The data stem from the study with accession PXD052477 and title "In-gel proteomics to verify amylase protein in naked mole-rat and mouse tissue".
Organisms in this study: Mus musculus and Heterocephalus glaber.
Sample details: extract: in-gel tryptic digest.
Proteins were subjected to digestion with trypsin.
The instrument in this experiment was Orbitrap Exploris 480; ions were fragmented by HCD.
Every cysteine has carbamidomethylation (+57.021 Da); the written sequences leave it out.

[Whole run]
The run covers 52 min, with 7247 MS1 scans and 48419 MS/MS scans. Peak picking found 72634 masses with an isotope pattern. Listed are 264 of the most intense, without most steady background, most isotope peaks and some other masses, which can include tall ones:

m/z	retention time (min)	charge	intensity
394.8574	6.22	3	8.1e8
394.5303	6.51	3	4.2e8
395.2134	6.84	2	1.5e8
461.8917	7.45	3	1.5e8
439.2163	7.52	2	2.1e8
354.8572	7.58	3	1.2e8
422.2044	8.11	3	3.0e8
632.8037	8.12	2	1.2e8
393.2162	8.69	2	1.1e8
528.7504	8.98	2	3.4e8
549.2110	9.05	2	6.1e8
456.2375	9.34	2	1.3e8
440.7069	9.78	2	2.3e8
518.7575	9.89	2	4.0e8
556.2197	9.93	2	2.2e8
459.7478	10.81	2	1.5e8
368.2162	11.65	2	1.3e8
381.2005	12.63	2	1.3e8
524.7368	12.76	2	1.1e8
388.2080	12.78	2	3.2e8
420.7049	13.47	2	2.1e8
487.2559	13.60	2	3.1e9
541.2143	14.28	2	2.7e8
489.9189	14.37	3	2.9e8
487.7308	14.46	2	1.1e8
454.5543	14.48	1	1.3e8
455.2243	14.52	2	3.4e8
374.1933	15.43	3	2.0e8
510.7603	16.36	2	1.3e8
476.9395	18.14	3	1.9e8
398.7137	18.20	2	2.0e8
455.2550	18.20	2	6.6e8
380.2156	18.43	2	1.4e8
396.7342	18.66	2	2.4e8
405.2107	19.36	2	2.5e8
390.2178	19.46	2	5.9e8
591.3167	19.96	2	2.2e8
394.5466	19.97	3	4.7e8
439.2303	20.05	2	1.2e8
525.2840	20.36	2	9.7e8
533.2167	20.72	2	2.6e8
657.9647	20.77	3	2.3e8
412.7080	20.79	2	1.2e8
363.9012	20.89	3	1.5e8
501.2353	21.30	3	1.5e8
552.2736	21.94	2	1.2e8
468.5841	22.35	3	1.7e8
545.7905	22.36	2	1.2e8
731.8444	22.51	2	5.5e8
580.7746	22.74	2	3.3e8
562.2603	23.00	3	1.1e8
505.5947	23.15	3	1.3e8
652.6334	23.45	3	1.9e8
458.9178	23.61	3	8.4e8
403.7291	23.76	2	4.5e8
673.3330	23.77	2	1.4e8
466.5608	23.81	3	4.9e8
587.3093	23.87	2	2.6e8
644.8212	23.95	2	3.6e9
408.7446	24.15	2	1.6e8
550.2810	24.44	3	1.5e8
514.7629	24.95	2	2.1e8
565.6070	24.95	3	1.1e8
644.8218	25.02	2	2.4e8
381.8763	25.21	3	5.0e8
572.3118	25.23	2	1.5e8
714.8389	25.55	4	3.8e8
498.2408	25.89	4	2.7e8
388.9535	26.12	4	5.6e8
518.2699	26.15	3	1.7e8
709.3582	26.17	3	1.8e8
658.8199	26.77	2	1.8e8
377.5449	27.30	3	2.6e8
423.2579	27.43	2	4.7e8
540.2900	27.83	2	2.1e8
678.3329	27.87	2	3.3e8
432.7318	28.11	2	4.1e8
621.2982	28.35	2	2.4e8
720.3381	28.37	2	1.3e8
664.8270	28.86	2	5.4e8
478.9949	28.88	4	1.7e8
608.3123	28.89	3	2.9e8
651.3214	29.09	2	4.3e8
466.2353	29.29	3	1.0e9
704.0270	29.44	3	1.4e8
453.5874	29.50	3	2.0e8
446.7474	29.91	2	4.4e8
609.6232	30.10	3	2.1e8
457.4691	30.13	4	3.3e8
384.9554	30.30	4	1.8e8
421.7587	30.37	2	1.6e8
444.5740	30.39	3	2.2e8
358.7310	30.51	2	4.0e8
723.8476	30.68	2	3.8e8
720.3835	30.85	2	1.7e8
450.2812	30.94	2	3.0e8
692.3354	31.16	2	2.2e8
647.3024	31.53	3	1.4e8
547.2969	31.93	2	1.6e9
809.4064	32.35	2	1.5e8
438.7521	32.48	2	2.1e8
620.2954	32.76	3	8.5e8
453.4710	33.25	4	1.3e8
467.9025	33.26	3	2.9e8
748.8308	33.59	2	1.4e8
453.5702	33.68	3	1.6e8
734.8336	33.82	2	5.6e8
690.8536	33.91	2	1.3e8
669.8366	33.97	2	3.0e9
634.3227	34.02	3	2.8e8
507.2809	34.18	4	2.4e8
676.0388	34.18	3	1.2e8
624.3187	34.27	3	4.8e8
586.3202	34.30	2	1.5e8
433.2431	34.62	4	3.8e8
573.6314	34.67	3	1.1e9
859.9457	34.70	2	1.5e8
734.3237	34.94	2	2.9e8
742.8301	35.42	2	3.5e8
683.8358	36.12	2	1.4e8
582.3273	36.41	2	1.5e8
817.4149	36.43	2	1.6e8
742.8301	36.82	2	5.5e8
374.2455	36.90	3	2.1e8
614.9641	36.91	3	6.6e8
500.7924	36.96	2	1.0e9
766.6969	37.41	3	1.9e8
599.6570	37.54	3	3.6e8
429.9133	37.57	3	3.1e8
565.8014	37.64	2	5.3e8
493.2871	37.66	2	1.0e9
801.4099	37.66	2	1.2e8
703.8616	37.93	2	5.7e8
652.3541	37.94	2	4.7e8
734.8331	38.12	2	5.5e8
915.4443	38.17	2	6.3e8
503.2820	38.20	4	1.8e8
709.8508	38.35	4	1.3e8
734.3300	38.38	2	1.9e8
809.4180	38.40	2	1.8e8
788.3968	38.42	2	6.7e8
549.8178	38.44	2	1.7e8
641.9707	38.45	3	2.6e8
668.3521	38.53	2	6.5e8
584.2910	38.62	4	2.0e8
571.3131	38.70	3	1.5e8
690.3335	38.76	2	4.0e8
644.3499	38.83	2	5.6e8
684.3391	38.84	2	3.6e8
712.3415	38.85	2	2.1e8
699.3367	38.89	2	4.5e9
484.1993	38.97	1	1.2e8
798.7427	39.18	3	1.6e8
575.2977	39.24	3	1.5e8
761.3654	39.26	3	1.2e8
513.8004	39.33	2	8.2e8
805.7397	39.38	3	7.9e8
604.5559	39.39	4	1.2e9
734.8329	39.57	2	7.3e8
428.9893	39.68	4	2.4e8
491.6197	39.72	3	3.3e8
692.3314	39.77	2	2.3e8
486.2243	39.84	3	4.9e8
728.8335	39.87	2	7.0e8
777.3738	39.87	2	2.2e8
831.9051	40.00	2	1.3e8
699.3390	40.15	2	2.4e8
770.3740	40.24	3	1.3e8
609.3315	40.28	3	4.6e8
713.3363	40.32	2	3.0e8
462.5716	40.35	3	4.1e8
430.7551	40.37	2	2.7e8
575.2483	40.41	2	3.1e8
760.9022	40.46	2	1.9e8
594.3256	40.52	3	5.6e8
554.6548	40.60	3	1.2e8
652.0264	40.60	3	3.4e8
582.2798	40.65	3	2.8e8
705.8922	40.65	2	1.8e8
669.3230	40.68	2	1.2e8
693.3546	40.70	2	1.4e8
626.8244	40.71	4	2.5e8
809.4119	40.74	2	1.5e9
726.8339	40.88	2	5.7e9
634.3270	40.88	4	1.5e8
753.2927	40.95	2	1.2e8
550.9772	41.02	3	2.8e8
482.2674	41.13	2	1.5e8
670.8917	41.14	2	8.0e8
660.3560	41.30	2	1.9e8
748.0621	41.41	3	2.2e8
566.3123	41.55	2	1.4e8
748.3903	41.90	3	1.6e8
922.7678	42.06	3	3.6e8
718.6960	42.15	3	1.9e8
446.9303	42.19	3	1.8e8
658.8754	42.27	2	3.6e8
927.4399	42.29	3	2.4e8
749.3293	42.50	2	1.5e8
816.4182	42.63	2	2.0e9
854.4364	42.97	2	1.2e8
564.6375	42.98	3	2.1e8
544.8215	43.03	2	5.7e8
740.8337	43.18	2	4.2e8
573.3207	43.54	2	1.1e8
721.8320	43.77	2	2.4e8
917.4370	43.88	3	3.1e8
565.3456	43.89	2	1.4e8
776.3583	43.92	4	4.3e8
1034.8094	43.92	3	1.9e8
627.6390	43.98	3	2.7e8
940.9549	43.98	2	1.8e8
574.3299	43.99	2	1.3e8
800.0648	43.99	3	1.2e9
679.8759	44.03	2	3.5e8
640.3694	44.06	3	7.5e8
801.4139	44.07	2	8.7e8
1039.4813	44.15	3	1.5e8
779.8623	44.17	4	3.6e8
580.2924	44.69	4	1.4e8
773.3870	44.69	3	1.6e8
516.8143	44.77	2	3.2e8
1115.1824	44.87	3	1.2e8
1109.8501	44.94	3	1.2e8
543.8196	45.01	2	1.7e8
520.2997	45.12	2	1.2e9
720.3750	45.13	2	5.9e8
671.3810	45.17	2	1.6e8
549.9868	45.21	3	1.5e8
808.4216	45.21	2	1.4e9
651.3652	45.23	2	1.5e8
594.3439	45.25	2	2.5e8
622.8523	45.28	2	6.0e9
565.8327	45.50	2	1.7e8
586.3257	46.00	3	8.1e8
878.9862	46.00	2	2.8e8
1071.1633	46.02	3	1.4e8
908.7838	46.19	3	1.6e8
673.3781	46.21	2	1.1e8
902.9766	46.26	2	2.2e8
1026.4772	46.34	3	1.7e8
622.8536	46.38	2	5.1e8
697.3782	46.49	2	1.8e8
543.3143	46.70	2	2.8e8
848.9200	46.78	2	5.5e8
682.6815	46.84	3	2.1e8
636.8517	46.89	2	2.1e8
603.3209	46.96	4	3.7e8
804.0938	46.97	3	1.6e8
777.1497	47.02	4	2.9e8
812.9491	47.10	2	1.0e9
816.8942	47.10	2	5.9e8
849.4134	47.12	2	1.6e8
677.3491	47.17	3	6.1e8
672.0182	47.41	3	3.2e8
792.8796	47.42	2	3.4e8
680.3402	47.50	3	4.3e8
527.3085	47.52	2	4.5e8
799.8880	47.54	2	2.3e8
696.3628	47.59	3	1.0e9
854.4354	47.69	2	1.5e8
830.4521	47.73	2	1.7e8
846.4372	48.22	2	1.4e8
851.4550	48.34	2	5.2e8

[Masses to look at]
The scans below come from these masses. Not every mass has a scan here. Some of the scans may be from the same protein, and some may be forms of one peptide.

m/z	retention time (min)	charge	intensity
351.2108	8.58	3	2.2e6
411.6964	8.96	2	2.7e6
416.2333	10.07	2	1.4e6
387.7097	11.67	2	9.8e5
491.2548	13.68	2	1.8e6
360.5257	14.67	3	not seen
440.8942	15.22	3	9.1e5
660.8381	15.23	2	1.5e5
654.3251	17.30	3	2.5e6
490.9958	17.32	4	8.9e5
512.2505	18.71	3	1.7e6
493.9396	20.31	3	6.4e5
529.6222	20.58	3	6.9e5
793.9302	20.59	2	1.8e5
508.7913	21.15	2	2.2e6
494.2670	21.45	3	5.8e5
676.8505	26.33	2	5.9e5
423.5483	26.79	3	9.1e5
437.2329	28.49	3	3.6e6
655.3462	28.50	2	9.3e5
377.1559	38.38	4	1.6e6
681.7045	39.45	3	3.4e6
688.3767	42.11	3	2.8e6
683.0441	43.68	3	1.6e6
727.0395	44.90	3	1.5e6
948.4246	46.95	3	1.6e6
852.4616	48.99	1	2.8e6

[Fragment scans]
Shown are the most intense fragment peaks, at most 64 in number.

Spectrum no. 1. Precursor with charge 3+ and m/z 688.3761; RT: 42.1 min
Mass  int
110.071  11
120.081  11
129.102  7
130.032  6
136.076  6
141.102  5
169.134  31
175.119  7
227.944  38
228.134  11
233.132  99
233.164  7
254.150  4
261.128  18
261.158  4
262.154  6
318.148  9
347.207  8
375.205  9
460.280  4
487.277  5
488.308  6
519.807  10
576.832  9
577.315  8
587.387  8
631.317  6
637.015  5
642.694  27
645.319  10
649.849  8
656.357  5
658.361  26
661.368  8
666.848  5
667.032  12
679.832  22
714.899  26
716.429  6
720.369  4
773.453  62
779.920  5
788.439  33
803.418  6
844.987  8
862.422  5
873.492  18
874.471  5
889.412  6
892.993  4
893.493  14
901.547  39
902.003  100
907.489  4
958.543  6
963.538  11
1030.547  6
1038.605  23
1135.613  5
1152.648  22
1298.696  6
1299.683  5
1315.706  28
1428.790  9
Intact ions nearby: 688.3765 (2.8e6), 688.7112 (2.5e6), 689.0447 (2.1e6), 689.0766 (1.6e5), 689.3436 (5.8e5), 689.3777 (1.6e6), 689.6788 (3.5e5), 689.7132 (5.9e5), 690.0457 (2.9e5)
Peptide: M(+15.99)IGGLFIYNHKGEVLISR
P(correct): 0.99
Protein: AP-2 complex subunit mu (Ap2m1, P84091, Mus musculus)
Explained peaks: Imm-H 110.071 | Imm-F 120.081 | Imm-Y 136.076 | y1 175.119 | internal-IGG 228.134 | a2 233.132 | internal-LF-CO 233.164 | b3-CH4SO 254.150 | b2 261.128 | internal-LF 261.158 | y2 262.154 | b3 318.148 | internal-GGLF 375.205 | y9 2+ 519.807 | y10 2+ 576.832 | y5 587.387 | y11-NH3 2+ 649.849 | y11 2+ 658.361 | y12 2+ 714.899 | y6 716.429 | y7 773.453 | y13-NH3 2+ 779.920 | y13 2+ 788.439 | y14 2+ 844.987 | y15 2+ 873.492 | y16-H2O 2+ 892.993 | y16-NH3 2+ 893.493 | y8 901.547 | y16 2+ 902.003 | y17 2+ 958.543 | y9 1038.605 | y10-NH3 1135.613 | y10 1152.648 | y11-NH3 1298.696 | y11 1315.706 | y12 1428.790

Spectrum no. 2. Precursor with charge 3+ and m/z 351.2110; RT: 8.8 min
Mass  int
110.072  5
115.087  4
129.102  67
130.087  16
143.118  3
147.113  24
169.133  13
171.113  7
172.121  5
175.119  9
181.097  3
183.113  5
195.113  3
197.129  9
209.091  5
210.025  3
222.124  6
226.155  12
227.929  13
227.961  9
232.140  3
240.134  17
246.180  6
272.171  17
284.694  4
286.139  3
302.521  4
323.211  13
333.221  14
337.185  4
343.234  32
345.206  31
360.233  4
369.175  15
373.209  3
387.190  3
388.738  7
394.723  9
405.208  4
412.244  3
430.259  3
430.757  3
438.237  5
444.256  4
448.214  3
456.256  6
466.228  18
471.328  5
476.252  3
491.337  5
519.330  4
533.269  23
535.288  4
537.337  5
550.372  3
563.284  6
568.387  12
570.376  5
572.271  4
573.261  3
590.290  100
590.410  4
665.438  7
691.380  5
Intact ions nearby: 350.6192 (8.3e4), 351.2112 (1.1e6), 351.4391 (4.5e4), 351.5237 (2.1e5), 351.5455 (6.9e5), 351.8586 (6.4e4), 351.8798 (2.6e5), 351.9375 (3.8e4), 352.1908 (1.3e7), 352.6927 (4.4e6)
Peptide: EKEPPKPVK
P(correct): 0.99
Protein: MKIAA0044 protein (Ppp2r5c, Q6ZQK4, Mus musculus)
Explained peaks: y1-H2O 129.102 | y1-NH3 130.087 | y1 147.113 | y3 2+ 172.121 | b2-H2O 240.134 | y2 246.180 | y5 2+ 284.694 | internal-PPK 323.211 | y6 2+ 333.221 | y3 343.234 | prec-H2O 3+ 345.206 | b3-H2O 369.175 | b3 387.190 | y7-H2O 2+ 388.738 | b7-H2O 2+ 394.723 | b8-H2O 2+ 444.256 | b4-H2O 466.228 | y4 471.328 | internal-PPKPV 519.330 | b5-H2O 563.284 | y5 568.387 | y6 665.438 | b6-H2O 691.380

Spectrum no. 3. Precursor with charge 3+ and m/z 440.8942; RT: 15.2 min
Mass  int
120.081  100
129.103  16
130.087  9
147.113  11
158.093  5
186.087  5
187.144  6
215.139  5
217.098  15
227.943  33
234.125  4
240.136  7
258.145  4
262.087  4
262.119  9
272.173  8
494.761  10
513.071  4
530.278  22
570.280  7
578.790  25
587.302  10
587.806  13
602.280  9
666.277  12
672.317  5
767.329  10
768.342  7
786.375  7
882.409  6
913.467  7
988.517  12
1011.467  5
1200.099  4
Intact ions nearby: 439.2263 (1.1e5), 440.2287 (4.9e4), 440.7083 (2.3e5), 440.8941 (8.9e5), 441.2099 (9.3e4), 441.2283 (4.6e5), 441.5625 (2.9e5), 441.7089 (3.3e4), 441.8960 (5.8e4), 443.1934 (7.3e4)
Peptide: FNASNNRELQK
P(correct): 0.85
Protein: MKIAA0044 protein (Ppp2r5c, Q6ZQK4, Mus musculus)
Explained peaks: Imm-F 120.081 | y1-H2O 129.103 | y1-NH3 130.087 | y1 147.113 | internal-NA-CO 158.093 | internal-NA 186.087 | a2 234.125 | y2-NH3 258.145 | b2 262.119 | y8 2+ 494.761 | y9 2+ 530.278 | y10-NH3 2+ 578.790 | y10 2+ 587.302 | y10 2+ M+1 587.806 | b7-H2O 786.375 | y8 988.517

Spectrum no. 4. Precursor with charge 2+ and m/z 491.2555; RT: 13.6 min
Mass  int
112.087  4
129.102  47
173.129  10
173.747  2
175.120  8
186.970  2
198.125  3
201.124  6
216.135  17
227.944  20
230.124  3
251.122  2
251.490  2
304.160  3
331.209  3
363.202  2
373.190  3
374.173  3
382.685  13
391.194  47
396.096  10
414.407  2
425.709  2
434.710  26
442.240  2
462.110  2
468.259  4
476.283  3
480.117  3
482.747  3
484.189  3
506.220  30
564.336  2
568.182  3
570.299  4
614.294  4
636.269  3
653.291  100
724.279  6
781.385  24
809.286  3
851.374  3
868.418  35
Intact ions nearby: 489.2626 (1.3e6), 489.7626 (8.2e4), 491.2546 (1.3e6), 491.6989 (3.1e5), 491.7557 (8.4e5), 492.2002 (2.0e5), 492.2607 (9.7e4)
Peptide: LSKFDSER
P(correct): 0.99
Protein: AP-2 complex subunit mu (Ap2m1, P84091, Mus musculus)
Explained peaks: Imm-R-NH3 112.087 | a2 173.129 | y1 175.120 | internal-SK-H2O 198.125 | b2 201.124 | internal-SK 216.135 | y2 304.160 | internal-SKF 363.202 | y3-H2O 373.190 | y3-NH3 374.173 | y6-NH3 2+ 382.685 | y3 391.194 | y7-H2O 2+ 425.709 | y7 2+ 434.710 | b4 476.283 | prec-NH3 2+ 482.747 | y4 506.220 | y5-NH3 636.269 | y5 653.291 | y6 781.385 | y7 868.418

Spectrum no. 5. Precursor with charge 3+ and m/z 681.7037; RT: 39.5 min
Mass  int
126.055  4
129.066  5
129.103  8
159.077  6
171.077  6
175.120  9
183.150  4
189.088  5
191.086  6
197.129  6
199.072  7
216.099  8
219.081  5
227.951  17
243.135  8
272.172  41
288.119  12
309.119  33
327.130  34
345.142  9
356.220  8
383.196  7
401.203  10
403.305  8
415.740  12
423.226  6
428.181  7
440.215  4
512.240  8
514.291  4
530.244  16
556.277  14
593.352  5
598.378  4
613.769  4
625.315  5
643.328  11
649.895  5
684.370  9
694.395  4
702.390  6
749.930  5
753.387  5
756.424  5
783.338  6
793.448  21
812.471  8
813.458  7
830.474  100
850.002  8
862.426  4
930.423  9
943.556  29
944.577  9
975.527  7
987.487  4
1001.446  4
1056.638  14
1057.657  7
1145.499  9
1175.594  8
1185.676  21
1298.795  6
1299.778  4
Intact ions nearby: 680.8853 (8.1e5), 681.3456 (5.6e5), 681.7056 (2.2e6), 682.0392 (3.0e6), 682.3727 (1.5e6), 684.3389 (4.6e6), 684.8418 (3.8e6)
Peptide: ESQISAEIELLPTNDKKK
P(correct): 0.99
Protein: AP-2 complex subunit mu (Ap2m1, P84091, Mus musculus)
Explained peaks: y1-H2O 129.103 | internal-SA 159.077 | a2 189.088 | b2-H2O 199.072 | internal-SQ 216.099 | internal-EI 243.135 | internal-SAE 288.119 | b3-H2O 327.130 | b3 345.142 | internal-IEL 356.220 | internal-ISAE 401.203 | y3 403.305 | y7 2+ 415.740 | internal-PTND 428.181 | b4-H2O 440.215 | internal-PTNDK 556.277 | y10 2+ 593.352 | y11 2+ 649.895 | internal-PTNDKK 684.370 | y13 2+ 749.930 | y14 2+ 793.448 | y7-H2O 812.471 | y7-NH3 813.458 | y7 830.474 | y15 2+ 850.002 | y8 943.556 | y9 1056.638 | y10 1185.676

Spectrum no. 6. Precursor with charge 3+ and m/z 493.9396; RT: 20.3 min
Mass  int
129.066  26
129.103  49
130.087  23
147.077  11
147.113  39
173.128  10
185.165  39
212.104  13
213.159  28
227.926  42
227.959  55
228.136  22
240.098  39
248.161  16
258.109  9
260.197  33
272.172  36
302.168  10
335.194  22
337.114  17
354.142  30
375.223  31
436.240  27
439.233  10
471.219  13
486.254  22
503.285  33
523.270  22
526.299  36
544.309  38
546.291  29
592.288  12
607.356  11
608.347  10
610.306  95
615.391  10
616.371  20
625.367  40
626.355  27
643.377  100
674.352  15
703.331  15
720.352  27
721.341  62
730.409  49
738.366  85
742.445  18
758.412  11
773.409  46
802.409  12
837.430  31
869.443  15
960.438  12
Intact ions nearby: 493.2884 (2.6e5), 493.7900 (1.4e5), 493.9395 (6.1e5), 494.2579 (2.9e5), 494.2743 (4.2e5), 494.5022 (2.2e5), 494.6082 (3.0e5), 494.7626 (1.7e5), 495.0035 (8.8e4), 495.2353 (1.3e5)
Peptide: KNSLTVVQSSTSTK
P(correct): 0.99
Protein: MKIAA0044 protein (Ppp2r5c, Q6ZQK4, Mus musculus)
Explained peaks: y1-H2O 129.103 | y1-NH3 130.087 | y1 147.113 | internal-VQ 228.136 | y2 248.161 | y3 335.194 | y4 436.240 | y5 523.270 | b5-H2O 526.299 | b5 544.309 | y6-H2O 592.288 | y6 610.306 | b6-H2O 625.367 | b6-NH3 626.355 | b6 643.377 | y7-H2O 720.352 | y7-NH3 721.341 | y7 738.366 | b7 742.445 | y8 837.430

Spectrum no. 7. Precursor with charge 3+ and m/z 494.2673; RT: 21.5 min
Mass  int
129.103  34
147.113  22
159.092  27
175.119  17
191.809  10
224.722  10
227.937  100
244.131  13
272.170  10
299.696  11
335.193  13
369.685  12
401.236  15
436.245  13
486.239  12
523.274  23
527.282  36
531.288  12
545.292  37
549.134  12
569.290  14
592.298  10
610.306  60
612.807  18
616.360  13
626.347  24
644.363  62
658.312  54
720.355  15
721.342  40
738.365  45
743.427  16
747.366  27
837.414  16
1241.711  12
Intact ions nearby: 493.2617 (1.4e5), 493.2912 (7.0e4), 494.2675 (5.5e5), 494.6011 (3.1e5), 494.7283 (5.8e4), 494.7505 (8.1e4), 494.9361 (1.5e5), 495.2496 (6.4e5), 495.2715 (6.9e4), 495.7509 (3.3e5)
Relative to scan 6, this peptide measures about 0.98 Da heavier. Shared peaks include that scan's y1, y3, y4, y5, y6 and y7. Moved by the same mass: that scan's b5 to 545.292, b6 to 644.363, b7 to 743.427.
Peptide: KN(+0.98)SLTVVQSSTSTK
P(correct): 0.98
Protein: MKIAA0044 protein (Ppp2r5c, Q6ZQK4, Mus musculus)
Explained peaks: y1-H2O 129.103 | y1 147.113 | y3-H2O 2+ 159.092 | b2 244.131 | y3 335.193 | y7 2+ 369.685 | y4 436.245 | y5 523.274 | b5-H2O 527.282 | b5 545.292 | y6-H2O 592.298 | y6 610.306 | b6-H2O 626.347 | b6 644.363 | y7-H2O 720.355 | y7-NH3 721.342 | y7 738.365 | b7 743.427

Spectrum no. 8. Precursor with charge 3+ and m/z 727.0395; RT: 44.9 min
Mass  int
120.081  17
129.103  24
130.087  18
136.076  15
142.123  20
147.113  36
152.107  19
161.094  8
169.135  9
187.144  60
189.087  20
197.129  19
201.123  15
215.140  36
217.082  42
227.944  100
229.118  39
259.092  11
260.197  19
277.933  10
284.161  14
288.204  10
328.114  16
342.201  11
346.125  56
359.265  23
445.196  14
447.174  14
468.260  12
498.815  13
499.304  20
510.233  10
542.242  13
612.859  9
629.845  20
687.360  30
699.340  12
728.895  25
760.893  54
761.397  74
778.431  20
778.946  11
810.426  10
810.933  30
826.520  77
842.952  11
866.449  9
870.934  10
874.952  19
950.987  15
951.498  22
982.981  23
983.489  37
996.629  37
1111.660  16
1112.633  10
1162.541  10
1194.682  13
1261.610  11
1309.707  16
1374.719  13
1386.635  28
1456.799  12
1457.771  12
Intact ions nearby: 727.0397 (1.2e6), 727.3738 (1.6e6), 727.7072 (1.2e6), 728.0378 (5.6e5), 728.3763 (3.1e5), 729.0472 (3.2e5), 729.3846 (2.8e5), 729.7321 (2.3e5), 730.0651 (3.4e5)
Peptide: LTSEEVFDM(+15.99)DGIPRVDVLK
P(correct): 0.99
Protein: Serine/threonine-protein phosphatase 2B catalytic subunit beta isoform (Ppp3cb, P48453, Mus musculus)
Explained peaks: Imm-F 120.081 | y1-H2O 129.103 | y1-NH3 130.087 | y1 147.113 | a2 187.144 | b2-H2O 197.129 | b2 215.140 | y2 260.197 | b3-H2O 284.161 | internal-SEE-H2O 328.114 | internal-SEE 346.125 | y3 359.265 | internal-SEEV 445.196 | internal-TSEE 447.174 | internal-PRVD 468.260 | y9 2+ 498.815 | b5-H2O 542.242 | y11 2+ 629.845 | y12 2+ 687.360 | y13-CH4SO 2+ 728.895 | y13 2+ 760.893 | y13 2+ M+1 761.397 | y14-CH4SO 2+ 778.431 | y14 2+ 810.426 | y7 826.520 | y15-CH4SO 2+ 842.952 | y15-NH3 2+ 866.449 | y15 2+ 874.952 | y17-CH4SO 2+ 950.987 | y17 2+ 982.981 | y17 2+ M+1 983.489 | y9 996.629 | y10 1111.660 | y11-CH4SO 1194.682 | y12-CH4SO 1309.707

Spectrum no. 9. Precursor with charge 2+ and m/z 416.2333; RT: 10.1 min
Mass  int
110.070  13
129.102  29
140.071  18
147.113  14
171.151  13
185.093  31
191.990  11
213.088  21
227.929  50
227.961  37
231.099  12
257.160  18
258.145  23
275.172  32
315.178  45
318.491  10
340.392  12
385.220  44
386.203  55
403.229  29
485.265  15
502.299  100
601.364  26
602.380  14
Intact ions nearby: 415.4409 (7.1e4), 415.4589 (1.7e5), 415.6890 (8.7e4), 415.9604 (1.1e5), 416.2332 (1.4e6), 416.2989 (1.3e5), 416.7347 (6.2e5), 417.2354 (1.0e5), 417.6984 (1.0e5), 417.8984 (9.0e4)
Peptide: ETVVQQK
P(correct): 0.98
Protein: Neuronal pentraxin-2 (Nptx2, O70340, Mus musculus)
Explained peaks: y1-H2O 129.102 | y1 147.113 | b2-H2O 213.088 | b2 231.099 | y2-H2O 257.160 | y2-NH3 258.145 | y2 275.172 | y3-H2O 385.220 | y3-NH3 386.203 | y3 403.229 | y4-NH3 485.265 | y4 502.299 | y5 601.364

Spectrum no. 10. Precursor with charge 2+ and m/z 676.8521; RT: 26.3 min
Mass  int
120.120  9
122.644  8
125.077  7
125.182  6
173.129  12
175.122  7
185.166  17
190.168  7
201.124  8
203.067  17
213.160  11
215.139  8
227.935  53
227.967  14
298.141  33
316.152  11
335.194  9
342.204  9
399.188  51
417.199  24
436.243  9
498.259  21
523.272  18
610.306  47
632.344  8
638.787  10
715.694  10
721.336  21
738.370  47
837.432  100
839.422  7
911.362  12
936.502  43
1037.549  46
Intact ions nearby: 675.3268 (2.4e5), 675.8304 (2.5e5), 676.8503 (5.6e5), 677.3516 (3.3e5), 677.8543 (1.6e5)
Against scan 7, this peptide measures about 128.09 Da lighter. The peaks in common include that scan's y3, y4, y5, y6 and y7. Moved by the same mass: that scan's b5 to 417.199 (b4 here).
Peptide: N(+0.98)SLTVVQSSTSTK
P(correct): 0.99
Protein: MKIAA0044 protein (Ppp2r5c, Q6ZQK4, Mus musculus)
Explained peaks: internal-SL-CO 173.129 | internal-SL 201.124 | b2 203.067 | internal-LT 215.139 | b3-H2O 298.141 | b3 316.152 | y3 335.194 | b4-H2O 399.188 | b4 417.199 | y4 436.243 | b5-H2O 498.259 | y5 523.272 | y6 610.306 | y7-NH3 721.336 | y7 738.370 | y8 837.432 | y9 936.502 | y10 1037.549

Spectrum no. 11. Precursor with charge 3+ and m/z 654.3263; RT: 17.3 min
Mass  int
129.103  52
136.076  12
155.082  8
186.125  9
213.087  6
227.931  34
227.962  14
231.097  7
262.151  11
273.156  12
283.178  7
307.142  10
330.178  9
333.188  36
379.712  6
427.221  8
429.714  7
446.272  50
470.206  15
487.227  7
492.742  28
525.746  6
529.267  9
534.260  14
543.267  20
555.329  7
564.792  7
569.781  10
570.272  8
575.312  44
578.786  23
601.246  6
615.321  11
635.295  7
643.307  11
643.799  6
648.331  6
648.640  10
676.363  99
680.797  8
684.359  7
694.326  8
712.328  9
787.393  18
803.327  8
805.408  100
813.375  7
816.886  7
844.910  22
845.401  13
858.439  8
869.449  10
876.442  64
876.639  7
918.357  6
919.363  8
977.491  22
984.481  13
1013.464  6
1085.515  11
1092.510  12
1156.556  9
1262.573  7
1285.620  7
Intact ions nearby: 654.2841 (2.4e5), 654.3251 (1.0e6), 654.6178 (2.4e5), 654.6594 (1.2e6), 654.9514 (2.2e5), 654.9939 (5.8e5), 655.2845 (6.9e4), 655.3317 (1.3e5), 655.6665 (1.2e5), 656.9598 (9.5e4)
Peptide: SGKGPKEGQDTAETEIASR
P(correct): 0.99
Protein: MKIAA0044 protein (Ppp2r5c, Q6ZQK4, Mus musculus)
Explained peaks: internal-GP 155.082 | internal-GK 186.125 | internal-ET-H2O 213.087 | internal-ET 231.097 | y2 262.151 | b3 273.156 | internal-KGP 283.178 | b4 330.178 | y3 333.188 | y8-H2O 2+ 429.714 | y4 446.272 | b10 2+ 492.742 | b11-H2O 2+ 534.260 | b11 2+ 543.267 | b6 555.329 | b12-H2O 2+ 569.781 | b12-NH3 2+ 570.272 | y5 575.312 | b12 2+ 578.786 | b13 2+ 643.307 | y6 676.363 | y7-H2O 787.393 | y7 805.408 | y16 2+ 844.910 | y8-H2O 858.439 | b9 869.449 | y8 876.442 | y9 977.491 | b10 984.481 | b11 1085.515 | y10 1092.510 | b12 1156.556

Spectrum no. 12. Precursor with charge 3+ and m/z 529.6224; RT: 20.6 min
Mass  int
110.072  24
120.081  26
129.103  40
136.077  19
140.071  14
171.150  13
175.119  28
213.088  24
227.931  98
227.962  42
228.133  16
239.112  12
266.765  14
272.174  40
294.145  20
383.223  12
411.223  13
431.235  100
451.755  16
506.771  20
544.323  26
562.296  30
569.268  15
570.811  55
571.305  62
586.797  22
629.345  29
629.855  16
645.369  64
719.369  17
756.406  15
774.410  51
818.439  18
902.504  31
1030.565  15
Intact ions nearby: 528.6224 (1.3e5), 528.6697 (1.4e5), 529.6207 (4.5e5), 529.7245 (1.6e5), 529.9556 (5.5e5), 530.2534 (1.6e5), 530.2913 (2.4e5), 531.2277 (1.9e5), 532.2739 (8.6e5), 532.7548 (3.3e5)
Peptide: ETVVQQKETLGAQR
P(correct): 0.99
Protein: Neuronal pentraxin-2 (Nptx2, O70340, Mus musculus)
Explained peaks: y1 175.119 | b2-H2O 213.088 | internal-VQ 228.133 | b4-H2O 411.223 | y4 431.235 | y8 2+ 451.755 | y9-H2O 2+ 506.771 | y5 544.323 | y10-H2O 2+ 570.811 | y10-NH3 2+ 571.305 | y11 2+ 629.345 | y6 645.369 | y7-H2O 756.406 | y7 774.410 | y8 902.504 | y9 1030.565

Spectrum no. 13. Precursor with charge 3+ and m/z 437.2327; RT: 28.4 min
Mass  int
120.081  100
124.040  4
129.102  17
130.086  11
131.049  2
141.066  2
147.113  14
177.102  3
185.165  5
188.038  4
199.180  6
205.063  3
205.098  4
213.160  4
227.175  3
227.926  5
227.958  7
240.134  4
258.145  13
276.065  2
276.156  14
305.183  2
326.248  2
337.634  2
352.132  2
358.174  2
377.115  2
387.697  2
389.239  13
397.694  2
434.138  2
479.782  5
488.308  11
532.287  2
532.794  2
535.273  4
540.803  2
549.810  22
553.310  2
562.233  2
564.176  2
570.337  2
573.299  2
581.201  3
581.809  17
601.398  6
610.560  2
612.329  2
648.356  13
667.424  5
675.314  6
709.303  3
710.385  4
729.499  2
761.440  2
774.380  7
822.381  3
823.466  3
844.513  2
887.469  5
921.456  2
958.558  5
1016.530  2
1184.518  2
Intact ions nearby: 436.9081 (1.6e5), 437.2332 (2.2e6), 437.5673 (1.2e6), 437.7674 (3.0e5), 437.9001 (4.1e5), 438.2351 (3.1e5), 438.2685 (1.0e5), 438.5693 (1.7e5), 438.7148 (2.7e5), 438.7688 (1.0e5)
Peptide: FGM(+15.99)NDKIVIEK
P(correct): 0.99
Protein: AP-2 complex subunit mu (Ap2m1, P84091, Mus musculus)
Explained peaks: Imm-F 120.081 | y1-H2O 129.102 | y1-NH3 130.086 | y1 147.113 | a2 177.102 | internal-IV-CO 185.165 | internal-GM(+15.99) 205.063 | b2 205.098 | internal-IV 213.160 | y2-H2O 258.145 | y2 276.156 | b3 352.132 | internal-NDK 358.174 | internal-M(+15.99)ND 377.115 | y3 389.239 | internal-GM(+15.99)ND 434.138 | y8 2+ 479.782 | y4 488.308 | y10-CH4SO 2+ 549.810 | y9 2+ 553.310 | b5-NH3 564.176 | y10-NH3 2+ 573.299 | b5 581.201 | y10 2+ 581.809 | y5 601.398 | b6 709.303 | y6 729.499 | b7 822.381 | y7 844.513 | b8 921.456 | y8 958.558 | b9-H2O 1016.530
Probable second peptide in the scan: LILTEASK [z=2] - b2 227.175 | y3 305.183 | y5 535.273 | y6 648.356 | y7 761.440

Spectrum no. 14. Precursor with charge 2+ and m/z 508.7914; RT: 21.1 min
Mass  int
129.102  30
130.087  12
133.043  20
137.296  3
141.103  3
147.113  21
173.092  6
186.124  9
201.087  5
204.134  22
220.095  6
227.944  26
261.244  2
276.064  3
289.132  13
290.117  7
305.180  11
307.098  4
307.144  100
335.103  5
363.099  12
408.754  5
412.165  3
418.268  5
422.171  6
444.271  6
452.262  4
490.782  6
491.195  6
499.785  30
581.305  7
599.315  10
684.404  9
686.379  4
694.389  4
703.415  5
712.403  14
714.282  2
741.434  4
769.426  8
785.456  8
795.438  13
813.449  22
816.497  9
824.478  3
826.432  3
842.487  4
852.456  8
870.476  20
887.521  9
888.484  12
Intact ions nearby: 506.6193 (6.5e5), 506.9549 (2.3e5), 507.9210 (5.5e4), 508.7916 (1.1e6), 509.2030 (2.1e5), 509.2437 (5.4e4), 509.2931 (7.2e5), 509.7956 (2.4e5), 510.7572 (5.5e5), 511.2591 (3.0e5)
Peptide: EAIRELTGK
P(correct): 0.99
Protein: Neuronal pentraxin-2 (Nptx2, O70340, Mus musculus)
Explained peaks: y1-H2O 129.102 | y1-NH3 130.087 | y1 147.113 | a2 173.092 | y2-H2O 186.124 | b2 201.087 | y2 204.134 | y3 305.180 | y7 2+ 408.754 | y4 418.268 | y8 2+ 444.271 | b4-H2O 452.262 | prec-H2O 2+ 499.785 | b5-H2O 581.305 | b5 599.315 | a6 684.404 | y6-NH3 686.379 | b6-H2O 694.389 | y6 703.415 | b6 712.403 | a7 785.456 | b7-H2O 795.438 | b7 813.449 | y7 816.497 | b8-H2O 852.456 | b8 870.476 | y8 887.521

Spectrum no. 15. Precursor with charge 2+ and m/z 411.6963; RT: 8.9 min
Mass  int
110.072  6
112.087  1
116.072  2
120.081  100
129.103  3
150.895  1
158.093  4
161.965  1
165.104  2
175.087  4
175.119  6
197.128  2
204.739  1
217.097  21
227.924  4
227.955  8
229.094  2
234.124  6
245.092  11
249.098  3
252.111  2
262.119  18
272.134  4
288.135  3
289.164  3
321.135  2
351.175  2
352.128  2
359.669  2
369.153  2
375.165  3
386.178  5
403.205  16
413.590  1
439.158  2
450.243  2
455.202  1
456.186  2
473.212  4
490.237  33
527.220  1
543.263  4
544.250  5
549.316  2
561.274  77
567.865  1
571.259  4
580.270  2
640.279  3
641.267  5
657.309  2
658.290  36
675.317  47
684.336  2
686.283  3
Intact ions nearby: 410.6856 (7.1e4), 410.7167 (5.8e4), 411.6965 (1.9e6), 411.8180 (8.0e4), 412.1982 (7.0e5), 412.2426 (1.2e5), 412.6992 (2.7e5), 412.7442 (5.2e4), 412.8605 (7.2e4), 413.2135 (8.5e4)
Peptide: FNASNNR
P(correct): 0.99
Protein: MKIAA0044 protein (Ppp2r5c, Q6ZQK4, Mus musculus)
Explained peaks: Imm-R-NH3 112.087 | Imm-F 120.081 | y1-NH3 158.093 | y1 175.119 | internal-NN 229.094 | a2 234.124 | b2-NH3 245.092 | b2 262.119 | y2-NH3 272.134 | y2 289.164 | y3-NH3 386.178 | y3 403.205 | y4-NH3 473.212 | y4 490.237 | y5-H2O 543.263 | y5-NH3 544.250 | y5 561.274 | y6-H2O 657.309 | y6-NH3 658.290 | y6 675.317
Probable second peptide in the scan: GGHVVVQK [z=2] - b3 252.111 | b4 351.175 | b5 450.243 | b6 549.316

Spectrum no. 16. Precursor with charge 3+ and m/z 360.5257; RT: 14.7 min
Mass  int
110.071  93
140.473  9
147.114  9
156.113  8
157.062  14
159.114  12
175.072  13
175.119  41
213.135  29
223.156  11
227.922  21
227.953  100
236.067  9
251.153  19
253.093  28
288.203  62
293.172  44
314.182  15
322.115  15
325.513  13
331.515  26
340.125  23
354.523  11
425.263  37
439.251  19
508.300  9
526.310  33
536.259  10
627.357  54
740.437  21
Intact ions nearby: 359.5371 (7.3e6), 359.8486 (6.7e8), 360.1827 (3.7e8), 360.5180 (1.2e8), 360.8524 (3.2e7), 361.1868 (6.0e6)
Peptide: SDHLTTHIR
P(correct): 0.99
Protein: Early growth response protein 1 (Egr1, P08046, Mus musculus) (or a close relative)
Explained peaks: Imm-H 110.071 | a2 175.072 | y1 175.119 | y3 2+ 213.135 | internal-DH 253.093 | y2 288.203 | y7 3+ 293.172 | y5 2+ 314.182 | b3-H2O 322.115 | y8 3+ 331.515 | b3 340.125 | prec-H2O 3+ 354.523 | y3 425.263 | y7 2+ 439.251 | y4-H2O 508.300 | y4 526.310 | y5 627.357 | y6 740.437

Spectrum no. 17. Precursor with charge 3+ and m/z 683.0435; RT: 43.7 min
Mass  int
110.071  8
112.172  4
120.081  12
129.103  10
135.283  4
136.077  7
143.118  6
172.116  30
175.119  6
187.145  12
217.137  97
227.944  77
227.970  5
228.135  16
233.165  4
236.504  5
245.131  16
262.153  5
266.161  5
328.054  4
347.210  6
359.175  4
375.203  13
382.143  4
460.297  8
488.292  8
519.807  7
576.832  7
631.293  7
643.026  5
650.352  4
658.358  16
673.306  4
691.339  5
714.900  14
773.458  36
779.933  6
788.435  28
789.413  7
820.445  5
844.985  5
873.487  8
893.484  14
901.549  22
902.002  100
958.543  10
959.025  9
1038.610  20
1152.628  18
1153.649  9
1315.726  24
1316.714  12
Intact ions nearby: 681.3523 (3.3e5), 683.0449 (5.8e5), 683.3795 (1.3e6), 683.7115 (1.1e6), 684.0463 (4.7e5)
Relative to scan 1, this peptide measures about 16.00 Da lighter. The peaks in common include that scan's y11, y11 2+, y12 2+, y13 2+, y14 2+, y15 2+, y16 2+ and y17 2+. Shifted by that mass: scan 1's b2 to 245.131.
Peptide: MIGGLFIYNHKGEVLISR
P(correct): 0.99
Protein: AP-2 complex subunit mu (Ap2m1, P84091, Mus musculus)
Explained peaks: Imm-H 110.071 | Imm-F 120.081 | Imm-Y 136.077 | y1 175.119 | a2 217.137 | internal-IGG 228.135 | b2 245.131 | y2 262.153 | internal-HK 266.161 | b4 359.175 | internal-GGLF 375.203 | y9 2+ 519.807 | y10 2+ 576.832 | y11 2+ 658.358 | y12 2+ 714.900 | y7 773.458 | y13-NH3 2+ 779.933 | y13 2+ 788.435 | y14 2+ 844.985 | y15 2+ 873.487 | b16 2+ 893.484 | y8 901.549 | y16 2+ 902.002 | y17 2+ 958.543 | y9 1038.610 | y10 1152.628 | y11 1315.726

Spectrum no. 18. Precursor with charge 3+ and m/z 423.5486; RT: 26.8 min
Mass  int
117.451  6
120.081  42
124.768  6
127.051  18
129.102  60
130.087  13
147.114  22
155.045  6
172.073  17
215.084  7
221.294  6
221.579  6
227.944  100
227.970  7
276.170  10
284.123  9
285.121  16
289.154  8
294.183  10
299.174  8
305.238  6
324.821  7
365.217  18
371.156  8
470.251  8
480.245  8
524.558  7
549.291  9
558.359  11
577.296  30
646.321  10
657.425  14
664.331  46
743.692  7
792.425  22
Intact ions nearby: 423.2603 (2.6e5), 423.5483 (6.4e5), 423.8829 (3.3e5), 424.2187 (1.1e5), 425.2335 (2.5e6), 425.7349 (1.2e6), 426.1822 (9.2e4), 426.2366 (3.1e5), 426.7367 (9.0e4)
Peptide: GNSAFKSPDAFK
P(correct): 0.99
Protein: Neuronal pentraxin-2 (Nptx2, O70340, Mus musculus)
Explained peaks: Imm-F 120.081 | y1-H2O 129.102 | y1-NH3 130.087 | y1 147.114 | b2-NH3 155.045 | b2 172.073 | y2-H2O 276.170 | internal-PDA 284.123 | y5 2+ 289.154 | y2 294.183 | y3 365.217 | internal-SPDA 371.156 | y8 2+ 470.251 | y4 480.245 | y10 2+ 549.291 | y5 577.296 | y6-H2O 646.321 | y6 664.331 | y7 792.425

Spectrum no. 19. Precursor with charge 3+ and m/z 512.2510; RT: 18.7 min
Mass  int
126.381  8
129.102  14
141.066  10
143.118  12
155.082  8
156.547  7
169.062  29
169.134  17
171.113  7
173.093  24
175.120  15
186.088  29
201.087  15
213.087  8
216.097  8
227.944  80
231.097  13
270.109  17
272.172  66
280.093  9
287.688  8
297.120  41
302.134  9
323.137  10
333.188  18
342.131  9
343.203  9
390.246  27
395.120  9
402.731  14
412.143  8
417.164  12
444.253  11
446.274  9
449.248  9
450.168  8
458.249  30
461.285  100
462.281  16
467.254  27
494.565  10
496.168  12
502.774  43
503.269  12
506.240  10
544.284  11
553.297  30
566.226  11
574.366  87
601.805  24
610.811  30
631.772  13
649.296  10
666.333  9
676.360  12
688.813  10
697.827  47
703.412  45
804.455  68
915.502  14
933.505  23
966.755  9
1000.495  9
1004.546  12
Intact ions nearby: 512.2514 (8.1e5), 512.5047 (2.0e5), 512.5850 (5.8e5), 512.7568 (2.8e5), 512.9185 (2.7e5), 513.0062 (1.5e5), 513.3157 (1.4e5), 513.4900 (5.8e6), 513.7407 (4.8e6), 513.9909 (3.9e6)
Peptide: EGQDTAETEIASRK
P(correct): 0.99
Protein: MKIAA0044 protein (Ppp2r5c, Q6ZQK4, Mus musculus)
Explained peaks: y1-H2O 129.102 | internal-TA-H2O 155.082 | b2-H2O 169.062 | internal-TA 173.093 | internal-GQ 186.088 | internal-AE 201.087 | internal-ET-H2O 213.087 | internal-ET 231.097 | y5 2+ 287.688 | b3-H2O 297.120 | internal-TAE 302.134 | y6-H2O 2+ 343.203 | y3 390.246 | y7 2+ 402.731 | b4-H2O 412.143 | internal-DTAE 417.164 | y4-NH3 444.253 | y8-H2O 2+ 458.249 | y4 461.285 | y8 2+ 467.254 | y9 2+ 502.774 | prec-H2O 3+ 506.240 | y10-H2O 2+ 544.284 | y10 2+ 553.297 | y5 574.366 | y11-H2O 2+ 601.805 | y11 2+ 610.811 | y12-NH3 2+ 666.333 | y6 703.412 | y7 804.455 | y8-H2O 915.502 | y8 933.505 | y9 1004.546

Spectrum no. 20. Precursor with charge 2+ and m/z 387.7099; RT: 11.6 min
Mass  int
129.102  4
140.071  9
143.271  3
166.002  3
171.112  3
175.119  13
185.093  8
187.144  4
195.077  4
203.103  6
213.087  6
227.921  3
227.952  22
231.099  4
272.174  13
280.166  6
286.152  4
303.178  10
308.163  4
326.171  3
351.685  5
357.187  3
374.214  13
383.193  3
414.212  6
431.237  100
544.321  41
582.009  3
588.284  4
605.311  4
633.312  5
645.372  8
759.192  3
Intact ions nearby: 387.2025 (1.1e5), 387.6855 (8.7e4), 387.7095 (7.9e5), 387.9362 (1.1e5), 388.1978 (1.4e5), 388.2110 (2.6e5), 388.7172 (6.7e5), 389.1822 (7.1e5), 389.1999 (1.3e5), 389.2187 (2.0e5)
Against scan 12, this peptide measures about 812.44 Da lighter. Recurring here: that scan's y1, y4, y5 and y6.
Peptide: ETLGAQR
P(correct): 0.99
Protein: Neuronal pentraxin-2 (Nptx2, O70340, Mus musculus)
Explained peaks: internal-LG 171.112 | y1 175.119 | a2 203.103 | b2-H2O 213.087 | b2 231.099 | y2-NH3 286.152 | y2 303.178 | b3-H2O 326.171 | y3-NH3 357.187 | y3 374.214 | b4-H2O 383.193 | y4-NH3 414.212 | y4 431.237 | y5 544.321 | y6 645.372

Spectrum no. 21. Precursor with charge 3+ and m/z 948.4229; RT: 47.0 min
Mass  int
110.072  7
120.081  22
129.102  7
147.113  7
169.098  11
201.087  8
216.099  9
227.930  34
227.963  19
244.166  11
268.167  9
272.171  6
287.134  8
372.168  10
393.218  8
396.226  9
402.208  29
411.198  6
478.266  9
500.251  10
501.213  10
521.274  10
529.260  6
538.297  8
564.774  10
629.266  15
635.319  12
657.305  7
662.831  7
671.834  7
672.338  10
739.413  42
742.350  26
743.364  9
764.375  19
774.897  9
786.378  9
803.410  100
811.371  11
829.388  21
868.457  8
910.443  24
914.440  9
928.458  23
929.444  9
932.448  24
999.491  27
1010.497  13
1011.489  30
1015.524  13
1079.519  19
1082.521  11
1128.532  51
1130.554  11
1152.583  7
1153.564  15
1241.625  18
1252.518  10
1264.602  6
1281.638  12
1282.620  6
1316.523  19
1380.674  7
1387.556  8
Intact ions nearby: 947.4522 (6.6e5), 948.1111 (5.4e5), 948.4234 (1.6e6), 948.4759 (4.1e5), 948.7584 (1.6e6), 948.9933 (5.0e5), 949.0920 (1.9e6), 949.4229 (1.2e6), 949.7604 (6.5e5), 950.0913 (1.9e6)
Peptide: no confident match

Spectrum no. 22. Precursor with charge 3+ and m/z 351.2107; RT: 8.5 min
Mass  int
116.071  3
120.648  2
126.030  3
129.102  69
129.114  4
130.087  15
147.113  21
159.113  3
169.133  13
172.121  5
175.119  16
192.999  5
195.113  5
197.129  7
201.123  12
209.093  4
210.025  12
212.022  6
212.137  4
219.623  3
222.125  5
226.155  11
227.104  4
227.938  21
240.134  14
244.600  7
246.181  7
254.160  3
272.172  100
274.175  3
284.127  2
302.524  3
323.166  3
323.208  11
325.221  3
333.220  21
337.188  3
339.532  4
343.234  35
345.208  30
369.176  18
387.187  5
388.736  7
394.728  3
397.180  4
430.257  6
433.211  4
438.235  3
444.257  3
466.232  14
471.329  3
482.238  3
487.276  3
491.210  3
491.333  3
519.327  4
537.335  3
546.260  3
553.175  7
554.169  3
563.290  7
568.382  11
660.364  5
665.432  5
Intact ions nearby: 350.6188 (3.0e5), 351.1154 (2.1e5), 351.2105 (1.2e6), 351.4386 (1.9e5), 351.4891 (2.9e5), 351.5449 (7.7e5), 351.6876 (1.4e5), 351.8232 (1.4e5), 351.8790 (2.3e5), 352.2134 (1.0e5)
The same precursor as scan 2 and at about the same time. Shared peaks include scan 2's y1, y2, y3, y3 2+, y4, y5, y6 and y6 2+.
Peptide: EKEPPKPVK
P(correct): 0.99
Protein: MKIAA0044 protein (Ppp2r5c, Q6ZQK4, Mus musculus)
Explained peaks: y1-H2O 129.102 | y1-NH3 130.087 | y1 147.113 | y3 2+ 172.121 | b2-H2O 240.134 | y2 246.181 | internal-PPK 323.208 | y3-H2O 325.221 | y6 2+ 333.220 | y3 343.234 | prec-H2O 3+ 345.208 | b3-H2O 369.176 | b3 387.187 | y7-H2O 2+ 388.736 | b8-H2O 2+ 444.257 | b4-H2O 466.232 | y4 471.329 | internal-PPKPV 519.327 | y5 568.382 | y6 665.432

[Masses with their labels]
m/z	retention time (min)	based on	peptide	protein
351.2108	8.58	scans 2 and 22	EKEPPKPVK	Ppp2r5c
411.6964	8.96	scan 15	FNASNNR	Ppp2r5c
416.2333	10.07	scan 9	ETVVQQK	Nptx2
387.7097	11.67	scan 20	ETLGAQR	Nptx2
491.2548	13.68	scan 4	LSKFDSER	Ap2m1
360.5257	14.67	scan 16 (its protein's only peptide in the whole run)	SDHLTTHIR	Egr1 (or a close relative) (rests on one peptide)
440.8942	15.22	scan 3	FNASNNRELQK	Ppp2r5c
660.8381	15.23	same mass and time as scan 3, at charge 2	FNASNNRELQK	Ppp2r5c
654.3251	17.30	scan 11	SGKGPKEGQDTAETEIASR	Ppp2r5c
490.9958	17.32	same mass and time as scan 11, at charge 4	SGKGPKEGQDTAETEIASR	Ppp2r5c
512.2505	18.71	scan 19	EGQDTAETEIASRK	Ppp2r5c
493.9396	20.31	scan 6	KNSLTVVQSSTSTK	Ppp2r5c
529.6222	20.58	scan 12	ETVVQQKETLGAQR	Nptx2
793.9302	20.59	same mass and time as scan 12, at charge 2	ETVVQQKETLGAQR	Nptx2
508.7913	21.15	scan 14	EAIRELTGK	Nptx2
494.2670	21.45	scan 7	KN(+0.98)SLTVVQSSTSTK	Ppp2r5c
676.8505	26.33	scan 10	N(+0.98)SLTVVQSSTSTK	Ppp2r5c
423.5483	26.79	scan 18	GNSAFKSPDAFK	Nptx2
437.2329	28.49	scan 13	FGM(+15.99)NDKIVIEK	Ap2m1
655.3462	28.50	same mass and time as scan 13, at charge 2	FGM(+15.99)NDKIVIEK	Ap2m1
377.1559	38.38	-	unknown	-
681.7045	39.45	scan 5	ESQISAEIELLPTNDKKK	Ap2m1
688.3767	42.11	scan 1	M(+15.99)IGGLFIYNHKGEVLISR	Ap2m1
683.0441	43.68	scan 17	MIGGLFIYNHKGEVLISR	Ap2m1
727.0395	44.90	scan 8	LTSEEVFDM(+15.99)DGIPRVDVLK	Ppp3cb
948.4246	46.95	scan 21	unknown	-
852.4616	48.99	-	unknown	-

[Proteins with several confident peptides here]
- Scans 1, 4, 5, 13 and 17: 4 peptides of AP-2 complex subunit mu (Ap2m1, P84091, Mus musculus). These scans cover residues 1-18, 214-224, 254-261 and 363-380 of its 435 residues.
- Scans 2, 3, 6, 7, 10, 11, 15, 19 and 22: 7 peptides of MKIAA0044 protein (Ppp2r5c, Q6ZQK4, Mus musculus). These scans cover residues 25-66 and 90-100 of its 458 residues.
- Scans 9, 12, 14, 18 and 20: 5 peptides of Neuronal pentraxin-2 (Nptx2, O70340, Mus musculus). These scans cover residues 69-91 and 213-224 of its 429 residues.